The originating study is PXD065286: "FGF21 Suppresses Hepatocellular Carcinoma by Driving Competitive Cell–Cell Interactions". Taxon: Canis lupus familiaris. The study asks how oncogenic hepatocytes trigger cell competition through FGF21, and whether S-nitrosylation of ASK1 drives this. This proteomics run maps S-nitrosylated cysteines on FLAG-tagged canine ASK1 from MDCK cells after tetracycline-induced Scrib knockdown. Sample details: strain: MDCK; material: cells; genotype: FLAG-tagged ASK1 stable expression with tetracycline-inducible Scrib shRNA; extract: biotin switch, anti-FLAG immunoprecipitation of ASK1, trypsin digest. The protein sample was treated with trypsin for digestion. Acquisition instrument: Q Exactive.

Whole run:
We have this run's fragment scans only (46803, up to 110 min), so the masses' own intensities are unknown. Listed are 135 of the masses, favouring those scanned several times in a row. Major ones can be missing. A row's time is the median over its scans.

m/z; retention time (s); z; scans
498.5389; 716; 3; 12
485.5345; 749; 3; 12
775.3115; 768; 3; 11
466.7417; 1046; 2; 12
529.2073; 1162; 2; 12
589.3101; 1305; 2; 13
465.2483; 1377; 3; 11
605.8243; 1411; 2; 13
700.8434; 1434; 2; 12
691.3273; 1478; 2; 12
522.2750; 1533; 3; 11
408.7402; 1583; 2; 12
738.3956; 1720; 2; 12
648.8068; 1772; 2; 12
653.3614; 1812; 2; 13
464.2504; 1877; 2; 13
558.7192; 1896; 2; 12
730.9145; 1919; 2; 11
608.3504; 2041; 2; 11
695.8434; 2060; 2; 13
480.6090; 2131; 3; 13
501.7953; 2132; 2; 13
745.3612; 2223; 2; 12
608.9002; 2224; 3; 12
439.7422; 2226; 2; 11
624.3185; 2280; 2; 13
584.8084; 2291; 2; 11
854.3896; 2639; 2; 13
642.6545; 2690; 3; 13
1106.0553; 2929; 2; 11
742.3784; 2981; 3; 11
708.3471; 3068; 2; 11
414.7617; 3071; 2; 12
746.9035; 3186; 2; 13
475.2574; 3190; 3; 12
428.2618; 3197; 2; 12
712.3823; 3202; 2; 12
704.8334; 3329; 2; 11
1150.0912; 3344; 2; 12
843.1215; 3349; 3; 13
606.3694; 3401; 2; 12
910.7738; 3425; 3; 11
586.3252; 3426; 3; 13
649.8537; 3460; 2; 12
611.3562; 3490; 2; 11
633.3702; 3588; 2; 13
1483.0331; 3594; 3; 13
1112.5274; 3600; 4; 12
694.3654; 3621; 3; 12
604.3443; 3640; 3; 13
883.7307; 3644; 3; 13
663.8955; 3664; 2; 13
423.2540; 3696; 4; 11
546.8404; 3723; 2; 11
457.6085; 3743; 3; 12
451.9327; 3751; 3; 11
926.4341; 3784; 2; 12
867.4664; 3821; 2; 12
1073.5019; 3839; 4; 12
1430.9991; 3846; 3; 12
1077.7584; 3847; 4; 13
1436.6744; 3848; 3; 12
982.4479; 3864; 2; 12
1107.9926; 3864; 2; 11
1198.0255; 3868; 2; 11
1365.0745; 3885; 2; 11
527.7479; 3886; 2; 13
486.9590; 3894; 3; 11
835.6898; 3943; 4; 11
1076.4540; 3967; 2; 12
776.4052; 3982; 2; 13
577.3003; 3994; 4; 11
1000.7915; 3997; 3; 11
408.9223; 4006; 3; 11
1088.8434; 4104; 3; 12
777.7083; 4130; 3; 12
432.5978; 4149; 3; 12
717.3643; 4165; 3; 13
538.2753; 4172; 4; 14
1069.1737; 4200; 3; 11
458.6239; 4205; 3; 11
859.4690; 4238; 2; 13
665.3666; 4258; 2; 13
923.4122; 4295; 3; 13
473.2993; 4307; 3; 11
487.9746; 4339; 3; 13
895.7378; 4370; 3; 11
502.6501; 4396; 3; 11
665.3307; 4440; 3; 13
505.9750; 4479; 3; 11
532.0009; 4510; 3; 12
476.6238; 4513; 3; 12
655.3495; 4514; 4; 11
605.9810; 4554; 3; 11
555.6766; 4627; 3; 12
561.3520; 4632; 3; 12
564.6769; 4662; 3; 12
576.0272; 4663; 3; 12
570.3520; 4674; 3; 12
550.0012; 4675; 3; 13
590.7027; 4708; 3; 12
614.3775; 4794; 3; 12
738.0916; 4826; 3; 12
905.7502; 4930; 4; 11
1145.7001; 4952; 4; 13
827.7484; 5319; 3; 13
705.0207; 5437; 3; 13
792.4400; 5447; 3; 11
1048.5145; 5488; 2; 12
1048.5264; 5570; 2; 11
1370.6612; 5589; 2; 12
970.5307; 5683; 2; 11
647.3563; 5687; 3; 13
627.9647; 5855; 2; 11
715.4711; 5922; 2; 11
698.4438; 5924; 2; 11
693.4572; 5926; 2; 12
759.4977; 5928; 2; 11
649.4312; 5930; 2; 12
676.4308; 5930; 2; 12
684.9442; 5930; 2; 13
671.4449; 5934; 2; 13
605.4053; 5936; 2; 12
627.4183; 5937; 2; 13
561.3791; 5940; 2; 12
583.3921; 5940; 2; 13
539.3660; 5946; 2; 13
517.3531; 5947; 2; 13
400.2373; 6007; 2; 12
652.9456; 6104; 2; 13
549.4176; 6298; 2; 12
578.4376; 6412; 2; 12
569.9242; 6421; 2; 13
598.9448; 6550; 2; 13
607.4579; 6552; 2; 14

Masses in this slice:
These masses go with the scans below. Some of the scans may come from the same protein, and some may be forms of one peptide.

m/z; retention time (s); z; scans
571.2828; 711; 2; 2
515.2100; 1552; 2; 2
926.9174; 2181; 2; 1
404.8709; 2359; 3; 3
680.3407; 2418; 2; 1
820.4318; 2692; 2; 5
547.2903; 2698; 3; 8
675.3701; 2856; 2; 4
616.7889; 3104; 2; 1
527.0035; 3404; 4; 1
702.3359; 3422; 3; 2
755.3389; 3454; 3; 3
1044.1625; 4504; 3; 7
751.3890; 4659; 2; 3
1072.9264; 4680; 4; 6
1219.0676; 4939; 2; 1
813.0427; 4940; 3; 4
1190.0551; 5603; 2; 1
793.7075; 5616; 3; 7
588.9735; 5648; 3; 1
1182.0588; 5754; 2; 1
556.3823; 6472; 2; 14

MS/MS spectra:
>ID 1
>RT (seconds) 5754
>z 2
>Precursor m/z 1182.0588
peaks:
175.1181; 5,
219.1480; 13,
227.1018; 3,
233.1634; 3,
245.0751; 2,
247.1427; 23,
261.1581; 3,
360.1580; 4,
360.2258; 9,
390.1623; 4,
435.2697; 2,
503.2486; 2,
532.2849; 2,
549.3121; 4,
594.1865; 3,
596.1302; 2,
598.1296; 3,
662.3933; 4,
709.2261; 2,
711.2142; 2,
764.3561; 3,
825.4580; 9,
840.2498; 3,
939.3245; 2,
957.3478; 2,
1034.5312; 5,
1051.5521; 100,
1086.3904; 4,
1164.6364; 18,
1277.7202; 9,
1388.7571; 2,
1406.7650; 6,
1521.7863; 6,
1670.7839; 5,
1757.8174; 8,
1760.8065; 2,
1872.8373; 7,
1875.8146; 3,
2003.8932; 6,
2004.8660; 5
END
Peak assignments: {"175.1181": "y1", "219.1480": "a2", "227.1018": "internal PE", "233.1634": "internal FI-CO", "245.0751": "internal DE", "247.1427": "b2", "261.1581": "internal FI", "360.1580": "internal IMD", "360.2258": "b3", "390.1623": "internal PEY", "435.2697": "y3", "503.2486": "internal IPEY", "532.2849": "y4-NH3", "549.3121": "y4", "662.3933": "y5", "764.3561": "internal PEYLNF", "825.4580": "y6", "957.3478": "b8", "1034.5312": "y8-NH3", "1051.5521": "y8", "1086.3904": "b9", "1164.6364": "y9", "1277.7202": "y10", "1388.7571": "y11-H2O", "1406.7650": "y11", "1521.7863": "y12", "1670.7839": "y13", "1757.8174": "y14", "1872.8373": "y15", "2003.8932": "y16"}
Peptide call: VFIMDSC[+45.9877]DELIPEYLNFIR 0.90
Source protein: Heat shock protein 90 alpha family class B member 1 (HSP90AB1, A0A8C0MWR4)

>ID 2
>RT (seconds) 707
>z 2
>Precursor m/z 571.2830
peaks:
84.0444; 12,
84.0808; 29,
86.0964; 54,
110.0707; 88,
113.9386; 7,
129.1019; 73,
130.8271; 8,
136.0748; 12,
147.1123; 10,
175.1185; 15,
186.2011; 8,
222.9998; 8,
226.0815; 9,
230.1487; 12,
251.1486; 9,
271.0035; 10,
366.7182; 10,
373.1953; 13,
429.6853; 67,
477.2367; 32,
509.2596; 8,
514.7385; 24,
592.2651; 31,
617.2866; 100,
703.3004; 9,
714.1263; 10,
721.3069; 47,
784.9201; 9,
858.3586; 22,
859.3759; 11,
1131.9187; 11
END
Peak assignments: {"84.0444": "immonium E-H2O", "86.0964": "immonium L/I", "110.0707": "immonium H", "175.1185": "y1", "251.1486": "internal IH", "429.6853": "y7(2+)", "477.2367": "y4", "514.7385": "y9(2+)", "592.2651": "y5", "703.3004": "y6-H2O", "721.3069": "y6", "858.3586": "y7"}
Peptide call: LGIHEDSTNR 0.98
Source protein: Heat shock protein 90 alpha family class B member 1 (HSP90AB1, A0A8C0MWR4)

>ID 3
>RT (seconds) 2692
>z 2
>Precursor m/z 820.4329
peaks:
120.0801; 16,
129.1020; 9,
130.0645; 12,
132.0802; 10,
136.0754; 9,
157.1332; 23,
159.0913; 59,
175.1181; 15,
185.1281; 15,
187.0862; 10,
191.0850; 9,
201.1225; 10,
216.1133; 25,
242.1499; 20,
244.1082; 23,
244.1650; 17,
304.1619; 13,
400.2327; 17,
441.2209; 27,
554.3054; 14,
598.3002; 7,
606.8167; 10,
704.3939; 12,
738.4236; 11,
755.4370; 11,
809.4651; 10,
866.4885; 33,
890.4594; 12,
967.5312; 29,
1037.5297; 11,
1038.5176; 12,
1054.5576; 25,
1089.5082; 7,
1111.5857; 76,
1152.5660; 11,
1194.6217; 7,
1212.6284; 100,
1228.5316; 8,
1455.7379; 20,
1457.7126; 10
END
Peak assignments: {"157.1332": "a2", "159.0913": "immonium W", "175.1181": "y1", "185.1281": "b2", "216.1133": "internal GW-CO", "242.1499": "b3", "244.1082": "internal GW", "304.1619": "y2", "441.2209": "y3", "554.3054": "y4", "598.3002": "y12-NH3(2+)", "606.8167": "y12(2+)", "738.4236": "y6", "809.4651": "y7", "866.4885": "y8", "967.5312": "y9", "1037.5297": "y10-NH3", "1054.5576": "y10", "1111.5857": "y11", "1194.6217": "y12-H2O", "1212.6284": "y12", "1455.7379": "y14"}
Peptide call: ALGWTGSTGAALLHER 0.99
Source protein: Zinc finger protein 622 (A0A8C0ND76)

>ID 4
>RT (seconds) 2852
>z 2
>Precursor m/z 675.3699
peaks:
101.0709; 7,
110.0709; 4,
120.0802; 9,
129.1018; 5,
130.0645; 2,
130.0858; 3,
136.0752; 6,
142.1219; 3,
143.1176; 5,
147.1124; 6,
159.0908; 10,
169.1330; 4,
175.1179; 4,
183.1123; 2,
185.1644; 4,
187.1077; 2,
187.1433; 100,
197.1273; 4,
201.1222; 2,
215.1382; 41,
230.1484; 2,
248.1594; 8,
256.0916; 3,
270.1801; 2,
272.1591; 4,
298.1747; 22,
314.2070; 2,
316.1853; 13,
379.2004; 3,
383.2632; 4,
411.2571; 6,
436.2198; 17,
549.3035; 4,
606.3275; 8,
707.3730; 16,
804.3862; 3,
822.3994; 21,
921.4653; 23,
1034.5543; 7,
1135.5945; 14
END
Peak assignments: {"129.1018": "y1-H2O", "130.0858": "y1-NH3", "147.1124": "y1", "187.1433": "a2", "197.1273": "b2-H2O", "215.1382": "b2", "230.1484": "y2-H2O", "248.1594": "y2", "272.1591": "internal TGI", "298.1747": "b3-H2O", "314.2070": "internal TLV", "316.1853": "b3", "379.2004": "y3", "411.2571": "b4-H2O", "436.2198": "y4", "549.3035": "y5", "606.3275": "y6", "707.3730": "y7", "804.3862": "y8-H2O", "822.3994": "y8", "921.4653": "y9", "1034.5543": "y10", "1135.5945": "y11"}
Peptide call: TLTLVDTGIGMTK 0.50 or TLTIVDTGIGMTK 0.50
Source protein: Heat shock protein 90 alpha family class B member 1 (HSP90AB1, A0A8C0MWR4)

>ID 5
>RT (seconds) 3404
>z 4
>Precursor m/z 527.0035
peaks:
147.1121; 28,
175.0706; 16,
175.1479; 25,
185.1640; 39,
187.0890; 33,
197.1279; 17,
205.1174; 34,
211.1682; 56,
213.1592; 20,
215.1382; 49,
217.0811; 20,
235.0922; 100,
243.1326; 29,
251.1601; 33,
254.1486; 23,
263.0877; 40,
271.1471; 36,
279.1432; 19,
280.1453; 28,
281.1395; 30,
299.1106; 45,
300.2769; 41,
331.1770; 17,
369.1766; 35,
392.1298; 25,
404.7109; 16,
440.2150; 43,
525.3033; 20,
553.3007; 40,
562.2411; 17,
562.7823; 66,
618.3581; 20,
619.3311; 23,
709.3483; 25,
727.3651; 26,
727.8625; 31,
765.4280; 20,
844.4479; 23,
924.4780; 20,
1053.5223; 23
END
Peak assignments: {"147.1121": "y1", "235.0922": "a2", "263.0877": "b2", "392.1298": "b3", "562.7823": "y9(2+)", "619.3311": "y10(2+)", "727.3651": "y12(2+)", "727.8625": "y12(2+) 13C", "924.4780": "y7", "1053.5223": "y8"}
Peptide call: C[+45.9877]LELFSELAEDKENYKK 0.90
Source protein: Heat shock protein 90 alpha family class B member 1 (HSP90AB1, A0A8C0MWR4)

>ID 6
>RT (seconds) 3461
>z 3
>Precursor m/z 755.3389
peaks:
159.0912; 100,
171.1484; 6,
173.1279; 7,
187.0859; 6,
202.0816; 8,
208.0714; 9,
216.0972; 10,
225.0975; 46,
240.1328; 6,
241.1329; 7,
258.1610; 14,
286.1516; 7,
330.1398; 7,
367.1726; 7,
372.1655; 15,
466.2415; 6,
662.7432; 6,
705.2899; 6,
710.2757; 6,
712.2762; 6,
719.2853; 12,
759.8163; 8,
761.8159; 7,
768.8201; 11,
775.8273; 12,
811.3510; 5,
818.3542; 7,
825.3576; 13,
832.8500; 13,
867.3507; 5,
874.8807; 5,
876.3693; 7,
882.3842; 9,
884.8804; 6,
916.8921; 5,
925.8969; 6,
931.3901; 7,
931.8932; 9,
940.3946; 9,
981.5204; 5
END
Peak assignments: none made
Peptide call: none found

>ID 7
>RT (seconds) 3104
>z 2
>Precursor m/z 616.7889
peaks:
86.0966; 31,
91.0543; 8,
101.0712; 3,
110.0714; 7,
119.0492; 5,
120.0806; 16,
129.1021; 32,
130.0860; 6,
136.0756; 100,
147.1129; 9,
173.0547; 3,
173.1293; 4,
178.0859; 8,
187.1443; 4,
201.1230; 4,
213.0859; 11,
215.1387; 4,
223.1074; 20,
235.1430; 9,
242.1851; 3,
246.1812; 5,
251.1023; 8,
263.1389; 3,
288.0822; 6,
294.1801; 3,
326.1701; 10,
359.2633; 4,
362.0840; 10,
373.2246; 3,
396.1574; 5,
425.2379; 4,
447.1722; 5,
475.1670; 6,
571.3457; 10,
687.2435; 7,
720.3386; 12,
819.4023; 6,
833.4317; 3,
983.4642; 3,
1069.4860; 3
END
Peak assignments: {"86.0966": "immonium L/I", "129.1021": "y1-H2O", "130.0860": "y1-NH3", "136.0756": "immonium Y", "147.1129": "y1", "213.0859": "internal PD", "223.1074": "a2", "235.1430": "internal YV-CO", "246.1812": "y2", "251.1023": "b2", "263.1389": "internal YV", "326.1701": "internal PDL", "359.2633": "y3", "362.0840": "internal C[+45.9877]PD", "396.1574": "b3-H2O", "425.2379": "internal PDLV", "475.1670": "internal C[+45.9877]PDL", "571.3457": "y5", "720.3386": "y6", "819.4023": "y7", "1069.4860": "y9"}
Peptide call: YSYVC[+45.9877]PDLVK 0.90
Source protein: Actin related protein 3 (A0A8C0YS95)

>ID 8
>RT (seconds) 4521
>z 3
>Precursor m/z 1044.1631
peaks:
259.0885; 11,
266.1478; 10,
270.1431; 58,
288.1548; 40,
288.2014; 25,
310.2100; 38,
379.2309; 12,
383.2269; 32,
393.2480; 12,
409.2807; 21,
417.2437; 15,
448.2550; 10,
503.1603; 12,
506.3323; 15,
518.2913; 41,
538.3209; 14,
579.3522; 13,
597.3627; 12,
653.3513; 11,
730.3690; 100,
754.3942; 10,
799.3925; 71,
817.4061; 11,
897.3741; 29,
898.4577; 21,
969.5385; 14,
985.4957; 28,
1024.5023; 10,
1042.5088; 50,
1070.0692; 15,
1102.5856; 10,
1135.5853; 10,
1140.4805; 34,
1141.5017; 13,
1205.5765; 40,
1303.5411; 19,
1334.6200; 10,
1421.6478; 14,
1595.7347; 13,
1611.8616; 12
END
Peak assignments: none made
Peptide call: unidentified

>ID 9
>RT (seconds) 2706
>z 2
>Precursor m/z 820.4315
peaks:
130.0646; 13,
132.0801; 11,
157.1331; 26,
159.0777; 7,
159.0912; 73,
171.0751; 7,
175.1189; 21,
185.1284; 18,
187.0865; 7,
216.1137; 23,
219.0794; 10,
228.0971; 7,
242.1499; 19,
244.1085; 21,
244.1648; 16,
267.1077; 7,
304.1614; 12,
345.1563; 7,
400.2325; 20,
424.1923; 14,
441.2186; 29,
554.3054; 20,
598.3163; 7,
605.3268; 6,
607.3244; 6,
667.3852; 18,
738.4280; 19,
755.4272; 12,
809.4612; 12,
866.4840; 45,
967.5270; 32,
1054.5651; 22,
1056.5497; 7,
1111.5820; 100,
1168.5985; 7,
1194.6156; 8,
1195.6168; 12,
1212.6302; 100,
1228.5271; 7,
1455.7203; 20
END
Same precursor as scan 3 and at about the same time. Shared peaks include scan 3's y6, y7, y8, y9, y10, y11, y12 and y14.
Peak assignments: {"157.1331": "a2", "159.0777": "internal TG", "159.0912": "immonium W", "175.1189": "y1", "185.1284": "b2", "216.1137": "internal GW-CO", "242.1499": "b3", "244.1085": "internal GW", "267.1077": "internal HE", "304.1614": "y2", "345.1563": "internal GWT", "424.1923": "y3-NH3", "441.2186": "y3", "554.3054": "y4", "667.3852": "y5", "738.4280": "y6", "809.4612": "y7", "866.4840": "y8", "967.5270": "y9", "1054.5651": "y10", "1111.5820": "y11", "1194.6156": "y12-H2O", "1195.6168": "y12-NH3", "1212.6302": "y12", "1455.7203": "y14"}
Peptide call: ALGWTGSTGAALLHER 0.99
Source protein: Zinc finger protein 622 (A0A8C0ND76)

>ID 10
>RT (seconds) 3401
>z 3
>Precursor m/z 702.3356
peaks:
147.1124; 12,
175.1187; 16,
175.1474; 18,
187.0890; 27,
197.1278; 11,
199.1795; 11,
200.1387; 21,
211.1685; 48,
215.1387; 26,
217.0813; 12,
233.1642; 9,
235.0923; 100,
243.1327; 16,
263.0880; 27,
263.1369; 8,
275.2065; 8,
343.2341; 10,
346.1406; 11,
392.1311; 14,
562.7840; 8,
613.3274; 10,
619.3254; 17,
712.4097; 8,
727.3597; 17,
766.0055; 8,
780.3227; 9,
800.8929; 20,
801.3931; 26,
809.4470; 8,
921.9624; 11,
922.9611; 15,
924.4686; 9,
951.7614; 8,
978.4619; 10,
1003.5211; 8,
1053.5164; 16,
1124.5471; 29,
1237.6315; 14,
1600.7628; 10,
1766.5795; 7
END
Same neutral mass as scan 5, at another charge and at about the same time. Shared peaks include that scan's b2, b3, y1, y7, y8, y9(2+), y10(2+) and y12(2+).
Peak assignments: {"147.1124": "y1", "215.1387": "internal LE-CO", "217.0813": "internal SE", "235.0923": "a2", "243.1327": "internal LE", "263.0880": "b2", "275.2065": "y2", "392.1311": "b3", "562.7840": "y9(2+)", "619.3254": "y10(2+)", "727.3597": "y12(2+)", "800.8929": "y13(2+)", "801.3931": "y13(2+) 13C", "809.4470": "y6", "921.9624": "y15(2+)", "924.4686": "y7", "1053.5164": "y8", "1124.5471": "y9", "1237.6315": "y10", "1600.7628": "y13"}
Peptide call: C[+45.9877]LELFSELAEDKENYKK 0.90
Source protein: Heat shock protein 90 alpha family class B member 1 (HSP90AB1, A0A8C0MWR4)

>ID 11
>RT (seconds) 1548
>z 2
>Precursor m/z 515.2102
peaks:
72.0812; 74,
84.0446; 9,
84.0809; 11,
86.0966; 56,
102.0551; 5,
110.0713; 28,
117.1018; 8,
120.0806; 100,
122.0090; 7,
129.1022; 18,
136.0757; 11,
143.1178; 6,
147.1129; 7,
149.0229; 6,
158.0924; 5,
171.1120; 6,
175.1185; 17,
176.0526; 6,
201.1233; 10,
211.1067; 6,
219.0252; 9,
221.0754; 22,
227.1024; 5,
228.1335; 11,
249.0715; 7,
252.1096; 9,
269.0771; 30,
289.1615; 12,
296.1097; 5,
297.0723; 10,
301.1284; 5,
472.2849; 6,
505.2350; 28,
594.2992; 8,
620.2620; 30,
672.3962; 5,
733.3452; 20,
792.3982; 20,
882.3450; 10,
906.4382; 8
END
Peak assignments: {"84.0446": "immonium E-H2O", "86.0966": "immonium L/I", "102.0551": "immonium E", "120.0806": "immonium F", "158.0924": "y1-NH3", "175.1185": "y1", "269.0771": "a2", "289.1615": "y2", "297.0723": "b2", "505.2350": "y4", "620.2620": "y5", "733.3452": "y6", "882.3450": "y7"}
Peptide call: FC[+45.9877]IDSENR 0.90
Source protein: non-specific serine/threonine protein kinase (STK38L, A0A8C0RU04)

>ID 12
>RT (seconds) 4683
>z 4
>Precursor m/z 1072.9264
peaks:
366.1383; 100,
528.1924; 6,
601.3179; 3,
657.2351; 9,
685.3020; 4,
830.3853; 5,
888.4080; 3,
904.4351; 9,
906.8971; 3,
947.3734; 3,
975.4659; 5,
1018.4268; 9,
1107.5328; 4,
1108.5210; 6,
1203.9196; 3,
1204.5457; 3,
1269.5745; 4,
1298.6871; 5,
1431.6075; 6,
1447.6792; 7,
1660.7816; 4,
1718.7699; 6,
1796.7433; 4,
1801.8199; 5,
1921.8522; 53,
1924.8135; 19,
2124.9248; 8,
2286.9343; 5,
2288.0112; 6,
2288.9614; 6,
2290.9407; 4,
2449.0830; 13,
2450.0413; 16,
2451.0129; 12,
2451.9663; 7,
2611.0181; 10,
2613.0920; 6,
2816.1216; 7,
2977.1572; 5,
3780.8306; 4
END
Peak assignments: none made
Peptide call: no reliable match

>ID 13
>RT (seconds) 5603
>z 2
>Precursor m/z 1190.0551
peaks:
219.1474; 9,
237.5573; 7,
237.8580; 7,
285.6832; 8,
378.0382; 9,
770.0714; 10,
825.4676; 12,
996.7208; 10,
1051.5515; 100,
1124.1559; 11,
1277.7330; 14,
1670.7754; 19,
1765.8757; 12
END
Relative to scan 1, this peptide measures about 15.99 Da heavier. Shared peaks include that scan's y6, y8, y10 and y13.
Peak assignments: {"219.1474": "a2", "825.4676": "y6", "1051.5515": "y8", "1277.7330": "y10", "1670.7754": "y13"}
Peptide call: VFIM[+15.9949]DSC[+45.9877]DELIPEYLNFIR 0.60
Source protein: Heat shock protein 90 alpha family class B member 1 (HSP90AB1, A0A8C0MWR4), if the peptide is right

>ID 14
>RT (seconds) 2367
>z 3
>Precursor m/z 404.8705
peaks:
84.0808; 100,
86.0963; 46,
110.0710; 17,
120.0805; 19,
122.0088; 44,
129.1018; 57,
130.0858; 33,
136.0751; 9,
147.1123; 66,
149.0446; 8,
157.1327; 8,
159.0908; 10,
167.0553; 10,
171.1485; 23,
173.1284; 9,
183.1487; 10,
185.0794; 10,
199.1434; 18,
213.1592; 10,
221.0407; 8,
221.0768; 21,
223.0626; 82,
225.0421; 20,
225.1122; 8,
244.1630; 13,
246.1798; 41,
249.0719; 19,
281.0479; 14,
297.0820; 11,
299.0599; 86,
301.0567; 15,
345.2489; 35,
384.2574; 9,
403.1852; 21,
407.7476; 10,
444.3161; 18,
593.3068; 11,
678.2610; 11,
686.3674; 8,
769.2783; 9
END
Peak assignments: {"84.0808": "immonium K-NH3", "129.1018": "y1-H2O", "130.0858": "y1-NH3", "147.1123": "y1", "173.1284": "y3(2+)", "246.1798": "y2", "345.2489": "y3", "384.2574": "b4", "444.3161": "y4", "593.3068": "y5", "769.2783": "b7"}
Peptide call: KVVGC[+45.9877]SC[+45.9877]VVVK 0.90
Source protein: 40S ribosomal protein S12 (RPS12, A0A8C0MET8)

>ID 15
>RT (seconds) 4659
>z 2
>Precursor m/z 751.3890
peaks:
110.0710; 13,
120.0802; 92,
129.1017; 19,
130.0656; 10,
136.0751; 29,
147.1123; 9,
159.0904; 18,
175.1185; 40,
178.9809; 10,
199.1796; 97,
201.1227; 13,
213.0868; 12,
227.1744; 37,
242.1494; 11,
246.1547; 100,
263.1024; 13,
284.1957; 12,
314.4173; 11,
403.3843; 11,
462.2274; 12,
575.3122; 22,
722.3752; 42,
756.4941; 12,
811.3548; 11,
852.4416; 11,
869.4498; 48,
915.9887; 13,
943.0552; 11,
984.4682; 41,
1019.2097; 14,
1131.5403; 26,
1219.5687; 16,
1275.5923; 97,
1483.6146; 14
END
Peak assignments: {"120.0802": "immonium F", "175.1185": "y1", "199.1796": "a2", "227.1744": "b2", "246.1547": "y2", "263.1024": "internal FD", "284.1957": "b3", "462.2274": "y4", "575.3122": "y5", "722.3752": "y6", "869.4498": "y7", "984.4682": "y8", "1131.5403": "y9", "1275.5923": "y11"}
Peptide call: LLGSFDFFLTDAR 0.99
Source protein: Ribosomal L1 domain-containing protein 1 (LOC612497, A0A8C0RXA6)

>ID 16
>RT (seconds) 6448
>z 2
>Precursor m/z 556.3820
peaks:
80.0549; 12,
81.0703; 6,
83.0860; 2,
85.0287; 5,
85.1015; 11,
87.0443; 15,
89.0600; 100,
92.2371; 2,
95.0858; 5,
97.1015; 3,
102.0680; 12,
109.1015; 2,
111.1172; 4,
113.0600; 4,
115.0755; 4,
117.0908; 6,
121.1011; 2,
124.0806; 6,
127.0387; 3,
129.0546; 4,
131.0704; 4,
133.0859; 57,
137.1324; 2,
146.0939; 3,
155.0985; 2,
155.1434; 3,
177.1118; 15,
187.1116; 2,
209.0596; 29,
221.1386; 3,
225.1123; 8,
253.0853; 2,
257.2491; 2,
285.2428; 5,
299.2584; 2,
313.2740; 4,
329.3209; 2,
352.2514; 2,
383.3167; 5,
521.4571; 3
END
Peak assignments: none made
Peptide call: no reliable match

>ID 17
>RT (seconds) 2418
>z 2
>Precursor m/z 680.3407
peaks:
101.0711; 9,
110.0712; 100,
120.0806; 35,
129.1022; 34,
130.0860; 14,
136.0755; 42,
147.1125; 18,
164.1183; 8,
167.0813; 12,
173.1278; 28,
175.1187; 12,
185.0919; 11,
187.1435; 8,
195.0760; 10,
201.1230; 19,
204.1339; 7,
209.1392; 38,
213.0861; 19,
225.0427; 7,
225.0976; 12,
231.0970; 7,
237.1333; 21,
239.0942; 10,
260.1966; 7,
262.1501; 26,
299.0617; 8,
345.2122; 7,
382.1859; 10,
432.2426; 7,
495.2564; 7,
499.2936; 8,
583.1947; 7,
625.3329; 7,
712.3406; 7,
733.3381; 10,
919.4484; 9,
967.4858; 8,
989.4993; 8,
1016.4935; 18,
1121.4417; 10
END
Peak assignments: {"129.1022": "y1-H2O", "130.0860": "y1-NH3", "147.1125": "y1", "213.0861": "b2-H2O", "231.0970": "b2", "345.2122": "y3", "432.2426": "y4", "919.4484": "y8", "1016.4935": "y9"}
Peptide call: ETLPSVWDSPTK 0.99
Source protein: Dolichyl-phosphate beta-glucosyltransferase (ALG5, A0A8C0S4S5)

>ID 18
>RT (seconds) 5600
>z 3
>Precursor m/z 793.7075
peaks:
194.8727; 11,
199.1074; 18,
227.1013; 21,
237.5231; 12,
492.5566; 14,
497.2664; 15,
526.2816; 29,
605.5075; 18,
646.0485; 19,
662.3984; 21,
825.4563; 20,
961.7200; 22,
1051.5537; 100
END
Compared with scan 1, the neutral mass is about 16.00 Da heavier. Recurring here: scan 1's y5, y6 and y8.
Peak assignments: {"199.1074": "internal PE-CO", "227.1013": "internal PE", "526.2816": "y8(2+)", "662.3984": "y5", "825.4563": "y6", "1051.5537": "y8"}
Peptide call: VFIM[+15.9949]DSC[+45.9877]DELIPEYLNFIR 0.60
Source protein: Heat shock protein 90 alpha family class B member 1 (HSP90AB1, A0A8C0MWR4), if the peptide is right

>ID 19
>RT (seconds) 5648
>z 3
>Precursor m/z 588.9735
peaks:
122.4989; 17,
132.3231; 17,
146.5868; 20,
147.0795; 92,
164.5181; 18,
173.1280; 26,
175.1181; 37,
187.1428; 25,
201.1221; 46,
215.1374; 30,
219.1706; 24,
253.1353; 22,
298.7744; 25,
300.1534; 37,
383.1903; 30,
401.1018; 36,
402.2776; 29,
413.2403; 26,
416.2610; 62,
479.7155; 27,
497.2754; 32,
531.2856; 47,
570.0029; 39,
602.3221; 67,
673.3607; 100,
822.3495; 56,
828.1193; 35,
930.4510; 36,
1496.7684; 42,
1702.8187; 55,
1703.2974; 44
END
Peak assignments: {"175.1181": "y1", "187.1428": "a2", "215.1374": "b2", "300.1534": "internal AID", "413.2403": "internal AIDI", "416.2610": "y3", "531.2856": "y4", "602.3221": "y5", "673.3607": "y6", "822.3495": "y7"}
Peptide call: LTAIDILTTC[+45.9877]AADIQR selected as M+1 0.90
Source protein: U5 small nuclear ribonucleoprotein 200 kDa helicase (SNRNP200, A0A8C0RIK1)

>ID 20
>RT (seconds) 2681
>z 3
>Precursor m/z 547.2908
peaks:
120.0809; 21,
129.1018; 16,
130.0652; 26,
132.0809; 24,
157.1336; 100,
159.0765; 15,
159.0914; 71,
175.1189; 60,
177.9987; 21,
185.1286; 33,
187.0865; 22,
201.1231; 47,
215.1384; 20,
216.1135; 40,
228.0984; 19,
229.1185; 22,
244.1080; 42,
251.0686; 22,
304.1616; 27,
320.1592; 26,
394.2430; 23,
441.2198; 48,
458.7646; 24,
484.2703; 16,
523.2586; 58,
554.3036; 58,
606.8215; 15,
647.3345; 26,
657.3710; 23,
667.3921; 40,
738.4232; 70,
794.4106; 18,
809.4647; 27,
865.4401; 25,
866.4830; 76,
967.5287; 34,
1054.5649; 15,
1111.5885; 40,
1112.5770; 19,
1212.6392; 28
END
Same neutral mass as scan 3, in a different charge state and at about the same time. The peaks in common include scan 3's y6, y7, y8, y9, y10, y11, y12 and y12(2+).
Peak assignments: {"157.1336": "a2", "159.0765": "internal TG", "159.0914": "immonium W", "175.1189": "y1", "185.1286": "b2", "216.1135": "internal GW-CO", "244.1080": "internal GW", "304.1616": "y2", "441.2198": "y3", "484.2703": "y9(2+)", "554.3036": "y4", "606.8215": "y12(2+)", "667.3921": "y5", "738.4232": "y6", "809.4647": "y7", "866.4830": "y8", "967.5287": "y9", "1054.5649": "y10", "1111.5885": "y11", "1212.6392": "y12"}
Peptide call: ALGWTGSTGAALLHER 0.99
Source protein: Zinc finger protein 622 (A0A8C0ND76)

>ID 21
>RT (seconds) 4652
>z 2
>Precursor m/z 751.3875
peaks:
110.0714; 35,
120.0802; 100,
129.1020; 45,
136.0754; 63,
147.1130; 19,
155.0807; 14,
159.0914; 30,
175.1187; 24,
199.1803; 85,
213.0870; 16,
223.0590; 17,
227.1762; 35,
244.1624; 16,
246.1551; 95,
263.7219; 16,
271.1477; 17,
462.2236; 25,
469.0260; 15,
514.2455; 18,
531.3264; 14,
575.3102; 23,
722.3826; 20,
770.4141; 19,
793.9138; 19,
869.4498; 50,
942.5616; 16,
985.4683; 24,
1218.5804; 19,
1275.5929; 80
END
The same precursor as scan 15 and at about the same time. The peaks in common include that scan's b2, y1, y2, y4, y5, y6, y7 and y11.
Peak assignments: {"120.0802": "immonium F", "175.1187": "y1", "199.1803": "a2", "227.1762": "b2", "246.1551": "y2", "462.2236": "y4", "575.3102": "y5", "722.3826": "y6", "869.4498": "y7", "1218.5804": "y10", "1275.5929": "y11"}
Peptide call: LLGSFDFFLTDAR 0.99
Source protein: Ribosomal L1 domain-containing protein 1 (LOC612497, A0A8C0RXA6)

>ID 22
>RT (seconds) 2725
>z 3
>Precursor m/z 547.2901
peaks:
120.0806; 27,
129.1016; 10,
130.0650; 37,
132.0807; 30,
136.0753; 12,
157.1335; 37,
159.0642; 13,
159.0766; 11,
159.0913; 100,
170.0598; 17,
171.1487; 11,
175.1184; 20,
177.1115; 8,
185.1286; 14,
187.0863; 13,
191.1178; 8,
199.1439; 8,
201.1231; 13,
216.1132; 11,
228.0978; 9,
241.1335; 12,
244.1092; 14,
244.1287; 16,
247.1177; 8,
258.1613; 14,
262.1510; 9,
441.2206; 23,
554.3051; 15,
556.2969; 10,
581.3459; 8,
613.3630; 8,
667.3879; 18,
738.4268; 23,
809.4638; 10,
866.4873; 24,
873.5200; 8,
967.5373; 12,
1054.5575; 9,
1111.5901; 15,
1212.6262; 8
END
The same neutral mass as scan 9, at another charge and at about the same time. Recurring here: scan 9's y5, y6, y7, y8, y9, y10, y11 and y12.
Peak assignments: {"157.1335": "a2", "159.0766": "internal TG", "159.0913": "immonium W", "175.1184": "y1", "185.1286": "b2", "216.1132": "internal GW-CO", "244.1092": "internal GW", "441.2206": "y3", "554.3051": "y4", "556.2969": "y11(2+)", "667.3879": "y5", "738.4268": "y6", "809.4638": "y7", "866.4873": "y8", "967.5373": "y9", "1054.5575": "y10", "1111.5901": "y11", "1212.6262": "y12"}
Peptide call: ALGWTGSTGAALLHER 0.99
Source protein: Zinc finger protein 622 (A0A8C0ND76)

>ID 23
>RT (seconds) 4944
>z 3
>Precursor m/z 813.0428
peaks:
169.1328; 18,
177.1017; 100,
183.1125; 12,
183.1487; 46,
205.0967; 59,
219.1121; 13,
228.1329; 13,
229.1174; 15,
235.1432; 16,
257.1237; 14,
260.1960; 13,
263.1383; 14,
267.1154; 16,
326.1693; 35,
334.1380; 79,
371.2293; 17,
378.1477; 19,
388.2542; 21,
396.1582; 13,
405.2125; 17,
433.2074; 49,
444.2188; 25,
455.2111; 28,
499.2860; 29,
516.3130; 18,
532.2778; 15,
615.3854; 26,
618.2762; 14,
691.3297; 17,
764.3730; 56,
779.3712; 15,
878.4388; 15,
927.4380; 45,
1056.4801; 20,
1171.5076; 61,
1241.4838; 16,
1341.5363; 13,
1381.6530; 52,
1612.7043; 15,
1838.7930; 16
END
Peak assignments: {"177.1017": "a2", "205.0967": "b2", "228.1329": "internal VQ", "229.1174": "internal EV", "235.1432": "internal VY-CO", "257.1237": "internal QQ", "260.1960": "y2", "263.1383": "internal VY", "326.1693": "internal PID", "334.1380": "b3", "371.2293": "y3-NH3", "378.1477": "internal YMT-H2O", "388.2542": "y3", "396.1582": "internal YMT", "405.2125": "a4", "433.2074": "b4", "455.2111": "internal EPID", "499.2860": "y4-NH3", "516.3130": "y4", "532.2778": "b5", "615.3854": "y5", "618.2762": "internal PIDEY", "691.3297": "y11(2+)", "764.3730": "y6", "927.4380": "b8", "1056.4801": "b9", "1171.5076": "y9", "1381.6530": "b12"}
Peptide call: GFEVVYMTEPIDEYC[+45.9877]VQQLK 0.90
Source protein: Heat shock protein 90 alpha family class B member 1 (HSP90AB1, A0A8C0MWR4)

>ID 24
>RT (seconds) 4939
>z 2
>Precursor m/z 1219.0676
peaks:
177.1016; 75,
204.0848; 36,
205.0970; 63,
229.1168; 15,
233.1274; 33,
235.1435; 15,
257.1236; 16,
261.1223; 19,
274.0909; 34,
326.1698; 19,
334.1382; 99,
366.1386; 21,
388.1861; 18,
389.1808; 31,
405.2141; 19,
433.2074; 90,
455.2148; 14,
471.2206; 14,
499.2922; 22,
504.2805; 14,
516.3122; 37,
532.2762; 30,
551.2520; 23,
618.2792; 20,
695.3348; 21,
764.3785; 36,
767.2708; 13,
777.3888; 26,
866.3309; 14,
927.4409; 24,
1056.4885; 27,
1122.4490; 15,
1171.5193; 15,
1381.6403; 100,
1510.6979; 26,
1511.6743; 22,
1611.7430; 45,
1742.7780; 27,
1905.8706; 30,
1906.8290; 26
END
Same neutral mass as scan 23, at another charge and at about the same time. Shared peaks include scan 23's b4, b5, b8, b9, b12, y4, y6 and y9.
Peak assignments: {"177.1016": "a2", "205.0970": "b2", "229.1168": "internal EV", "257.1236": "internal QQ", "326.1698": "internal PID", "334.1382": "b3", "405.2141": "a4", "433.2074": "b4", "455.2148": "internal EPID", "499.2922": "y4-NH3", "504.2805": "a5", "516.3122": "y4", "532.2762": "b5", "618.2792": "internal PIDEY", "695.3348": "b6", "764.3785": "y6", "767.2708": "internal PIDEYC[+45.9877]", "927.4409": "b8", "1056.4885": "b9", "1171.5193": "y9", "1381.6403": "b12", "1510.6979": "b13", "1611.7430": "y13", "1742.7780": "y14", "1905.8706": "y15"}
Peptide call: GFEVVYMTEPIDEYC[+45.9877]VQQLK 0.90
Source protein: Heat shock protein 90 alpha family class B member 1 (HSP90AB1, A0A8C0MWR4)

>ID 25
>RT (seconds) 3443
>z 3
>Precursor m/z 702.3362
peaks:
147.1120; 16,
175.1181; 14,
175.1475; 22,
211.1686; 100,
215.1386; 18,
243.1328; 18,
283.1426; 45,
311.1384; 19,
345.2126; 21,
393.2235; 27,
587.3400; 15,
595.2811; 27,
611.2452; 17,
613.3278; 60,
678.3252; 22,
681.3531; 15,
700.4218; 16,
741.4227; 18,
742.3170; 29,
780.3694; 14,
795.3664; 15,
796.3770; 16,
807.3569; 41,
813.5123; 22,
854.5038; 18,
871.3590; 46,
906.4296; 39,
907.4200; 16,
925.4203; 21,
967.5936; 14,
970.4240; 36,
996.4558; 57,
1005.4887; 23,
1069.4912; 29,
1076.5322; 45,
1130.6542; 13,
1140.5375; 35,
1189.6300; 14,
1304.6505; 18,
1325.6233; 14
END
Peak assignments: {"147.1120": "y1", "681.3531": "y5", "780.3694": "b6", "796.3770": "y6", "907.4200": "y7-H2O", "925.4203": "y7", "996.4558": "b8", "1325.6233": "y11"}
Peptide call: KC[+45.9877]LELFSELAEDKENYK 0.90
Source protein: Heat shock protein 90 alpha family class B member 1 (HSP90AB1, A0A8C0MWR4)

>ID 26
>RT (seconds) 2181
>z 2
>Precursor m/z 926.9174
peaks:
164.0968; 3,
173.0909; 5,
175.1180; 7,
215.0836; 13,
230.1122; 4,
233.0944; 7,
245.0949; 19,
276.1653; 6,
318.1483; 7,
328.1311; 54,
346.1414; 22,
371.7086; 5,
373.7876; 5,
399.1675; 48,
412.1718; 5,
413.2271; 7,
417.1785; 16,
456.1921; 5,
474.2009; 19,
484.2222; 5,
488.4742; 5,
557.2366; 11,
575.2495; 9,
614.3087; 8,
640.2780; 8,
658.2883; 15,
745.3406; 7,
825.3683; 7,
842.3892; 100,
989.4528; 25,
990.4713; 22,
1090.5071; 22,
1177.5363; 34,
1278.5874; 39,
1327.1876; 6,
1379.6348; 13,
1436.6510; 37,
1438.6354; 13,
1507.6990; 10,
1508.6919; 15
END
Peak assignments: {"173.0909": "internal TA", "175.1180": "y1", "215.0836": "internal MT-H2O", "230.1122": "internal TAG", "233.0944": "internal MT", "245.0949": "b2", "276.1653": "y2", "318.1483": "a3", "328.1311": "b3-H2O", "346.1414": "b3", "399.1675": "b4-H2O", "413.2271": "y3", "417.1785": "b4", "456.1921": "b5-H2O", "474.2009": "b5", "557.2366": "b6-H2O", "575.2495": "b6", "614.3087": "y5", "658.2883": "b7-H2O", "745.3406": "y6", "825.3683": "y7-NH3", "842.3892": "y7", "989.4528": "y8", "1090.5071": "y9", "1177.5363": "y10", "1278.5874": "y11", "1379.6348": "y12", "1436.6510": "y13", "1507.6990": "y14", "1508.6919": "y14 13C"}
Peptide call: (+42.01)-AMTAGTTSTFPMSNHTR 0.99
Source protein: non-specific serine/threonine protein kinase (STK38L, A0A8C0RU04)

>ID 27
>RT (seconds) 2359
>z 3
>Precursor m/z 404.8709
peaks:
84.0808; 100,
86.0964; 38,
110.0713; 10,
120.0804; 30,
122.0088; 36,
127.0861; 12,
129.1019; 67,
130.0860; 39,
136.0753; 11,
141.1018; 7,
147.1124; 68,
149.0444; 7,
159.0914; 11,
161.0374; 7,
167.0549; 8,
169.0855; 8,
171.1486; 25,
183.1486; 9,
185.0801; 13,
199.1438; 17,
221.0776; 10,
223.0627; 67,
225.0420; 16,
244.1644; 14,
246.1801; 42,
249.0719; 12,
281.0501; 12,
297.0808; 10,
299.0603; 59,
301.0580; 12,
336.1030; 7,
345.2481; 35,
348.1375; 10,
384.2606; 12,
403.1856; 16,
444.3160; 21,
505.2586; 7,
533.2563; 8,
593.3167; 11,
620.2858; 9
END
The same precursor as scan 14 and at about the same time. Shared peaks include scan 14's b4, y1, y2, y3, y4 and y5.
Peak assignments: {"84.0808": "immonium K-NH3", "129.1019": "y1-H2O", "130.0860": "y1-NH3", "147.1124": "y1", "246.1801": "y2", "336.1030": "internal SC[+45.9877]V", "345.2481": "y3", "348.1375": "internal C[+45.9877]VV", "384.2606": "b4", "444.3160": "y4", "505.2586": "a5", "533.2563": "b5", "593.3167": "y5", "620.2858": "b6"}
Peptide call: KVVGC[+45.9877]SC[+45.9877]VVVK 0.90
Source protein: 40S ribosomal protein S12 (RPS12, A0A8C0MET8)

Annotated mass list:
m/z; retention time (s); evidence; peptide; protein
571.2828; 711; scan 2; LGIHEDSTNR; HSP90AB1
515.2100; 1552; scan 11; FC[+45.9877]IDSENR; STK38L
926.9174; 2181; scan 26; (+42.01)-AMTAGTTSTFPMSNHTR; STK38L
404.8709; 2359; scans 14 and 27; KVVGC[+45.9877]SC[+45.9877]VVVK; RPS12
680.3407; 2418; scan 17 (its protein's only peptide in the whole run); ETLPSVWDSPTK; ALG5 (rests on one peptide)
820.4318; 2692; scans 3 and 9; ALGWTGSTGAALLHER; Zinc finger protein 622 (A0A8C0ND76)
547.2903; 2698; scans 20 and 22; ALGWTGSTGAALLHER; Zinc finger protein 622 (A0A8C0ND76)
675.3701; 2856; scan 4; TLTLVDTGIGMTK (I or L uncertain); HSP90AB1
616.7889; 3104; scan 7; YSYVC[+45.9877]PDLVK; Actin related protein 3 (A0A8C0YS95)
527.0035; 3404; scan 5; C[+45.9877]LELFSELAEDKENYKK; HSP90AB1
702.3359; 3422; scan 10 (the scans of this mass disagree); C[+45.9877]LELFSELAEDKENYKK; HSP90AB1
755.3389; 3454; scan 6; unknown; -
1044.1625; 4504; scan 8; unknown; -
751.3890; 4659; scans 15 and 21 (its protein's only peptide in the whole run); LLGSFDFFLTDAR; Ribosomal L1 domain-containing protein 1 (A0A8C0RXA6) (rests on one peptide)
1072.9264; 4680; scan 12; unknown; -
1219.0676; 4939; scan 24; GFEVVYMTEPIDEYC[+45.9877]VQQLK; HSP90AB1
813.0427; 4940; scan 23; GFEVVYMTEPIDEYC[+45.9877]VQQLK; HSP90AB1
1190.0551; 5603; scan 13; VFIM[+15.9949]DSC[+45.9877]DELIPEYLNFIR (uncertain); HSP90AB1, if the peptide is right
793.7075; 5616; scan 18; VFIM[+15.9949]DSC[+45.9877]DELIPEYLNFIR (uncertain); HSP90AB1, if the peptide is right
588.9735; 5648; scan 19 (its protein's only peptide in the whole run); LTAIDILTTC[+45.9877]AADIQR selected as M+1; SNRNP200 (rests on one peptide)
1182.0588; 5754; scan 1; VFIMDSC[+45.9877]DELIPEYLNFIR; HSP90AB1
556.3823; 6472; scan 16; unknown; -

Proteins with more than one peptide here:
- Scans 1, 2, 4, 5, 10, 23, 24 and 25: 6 peptides of Heat shock protein 90 alpha family class B member 1 (HSP90AB1, A0A8C0MWR4). These scans cover residues 83-95, 360-378, 411-428, 439-448 and 507-526 of its 724 residues. Scans 13 and 18 may belong here too.
- Scans 11 and 26: 2 peptides of non-specific serine/threonine protein kinase (STK38L, A0A8C0RU04). These scans cover residues 24-40 and 383-390 of its 486 residues.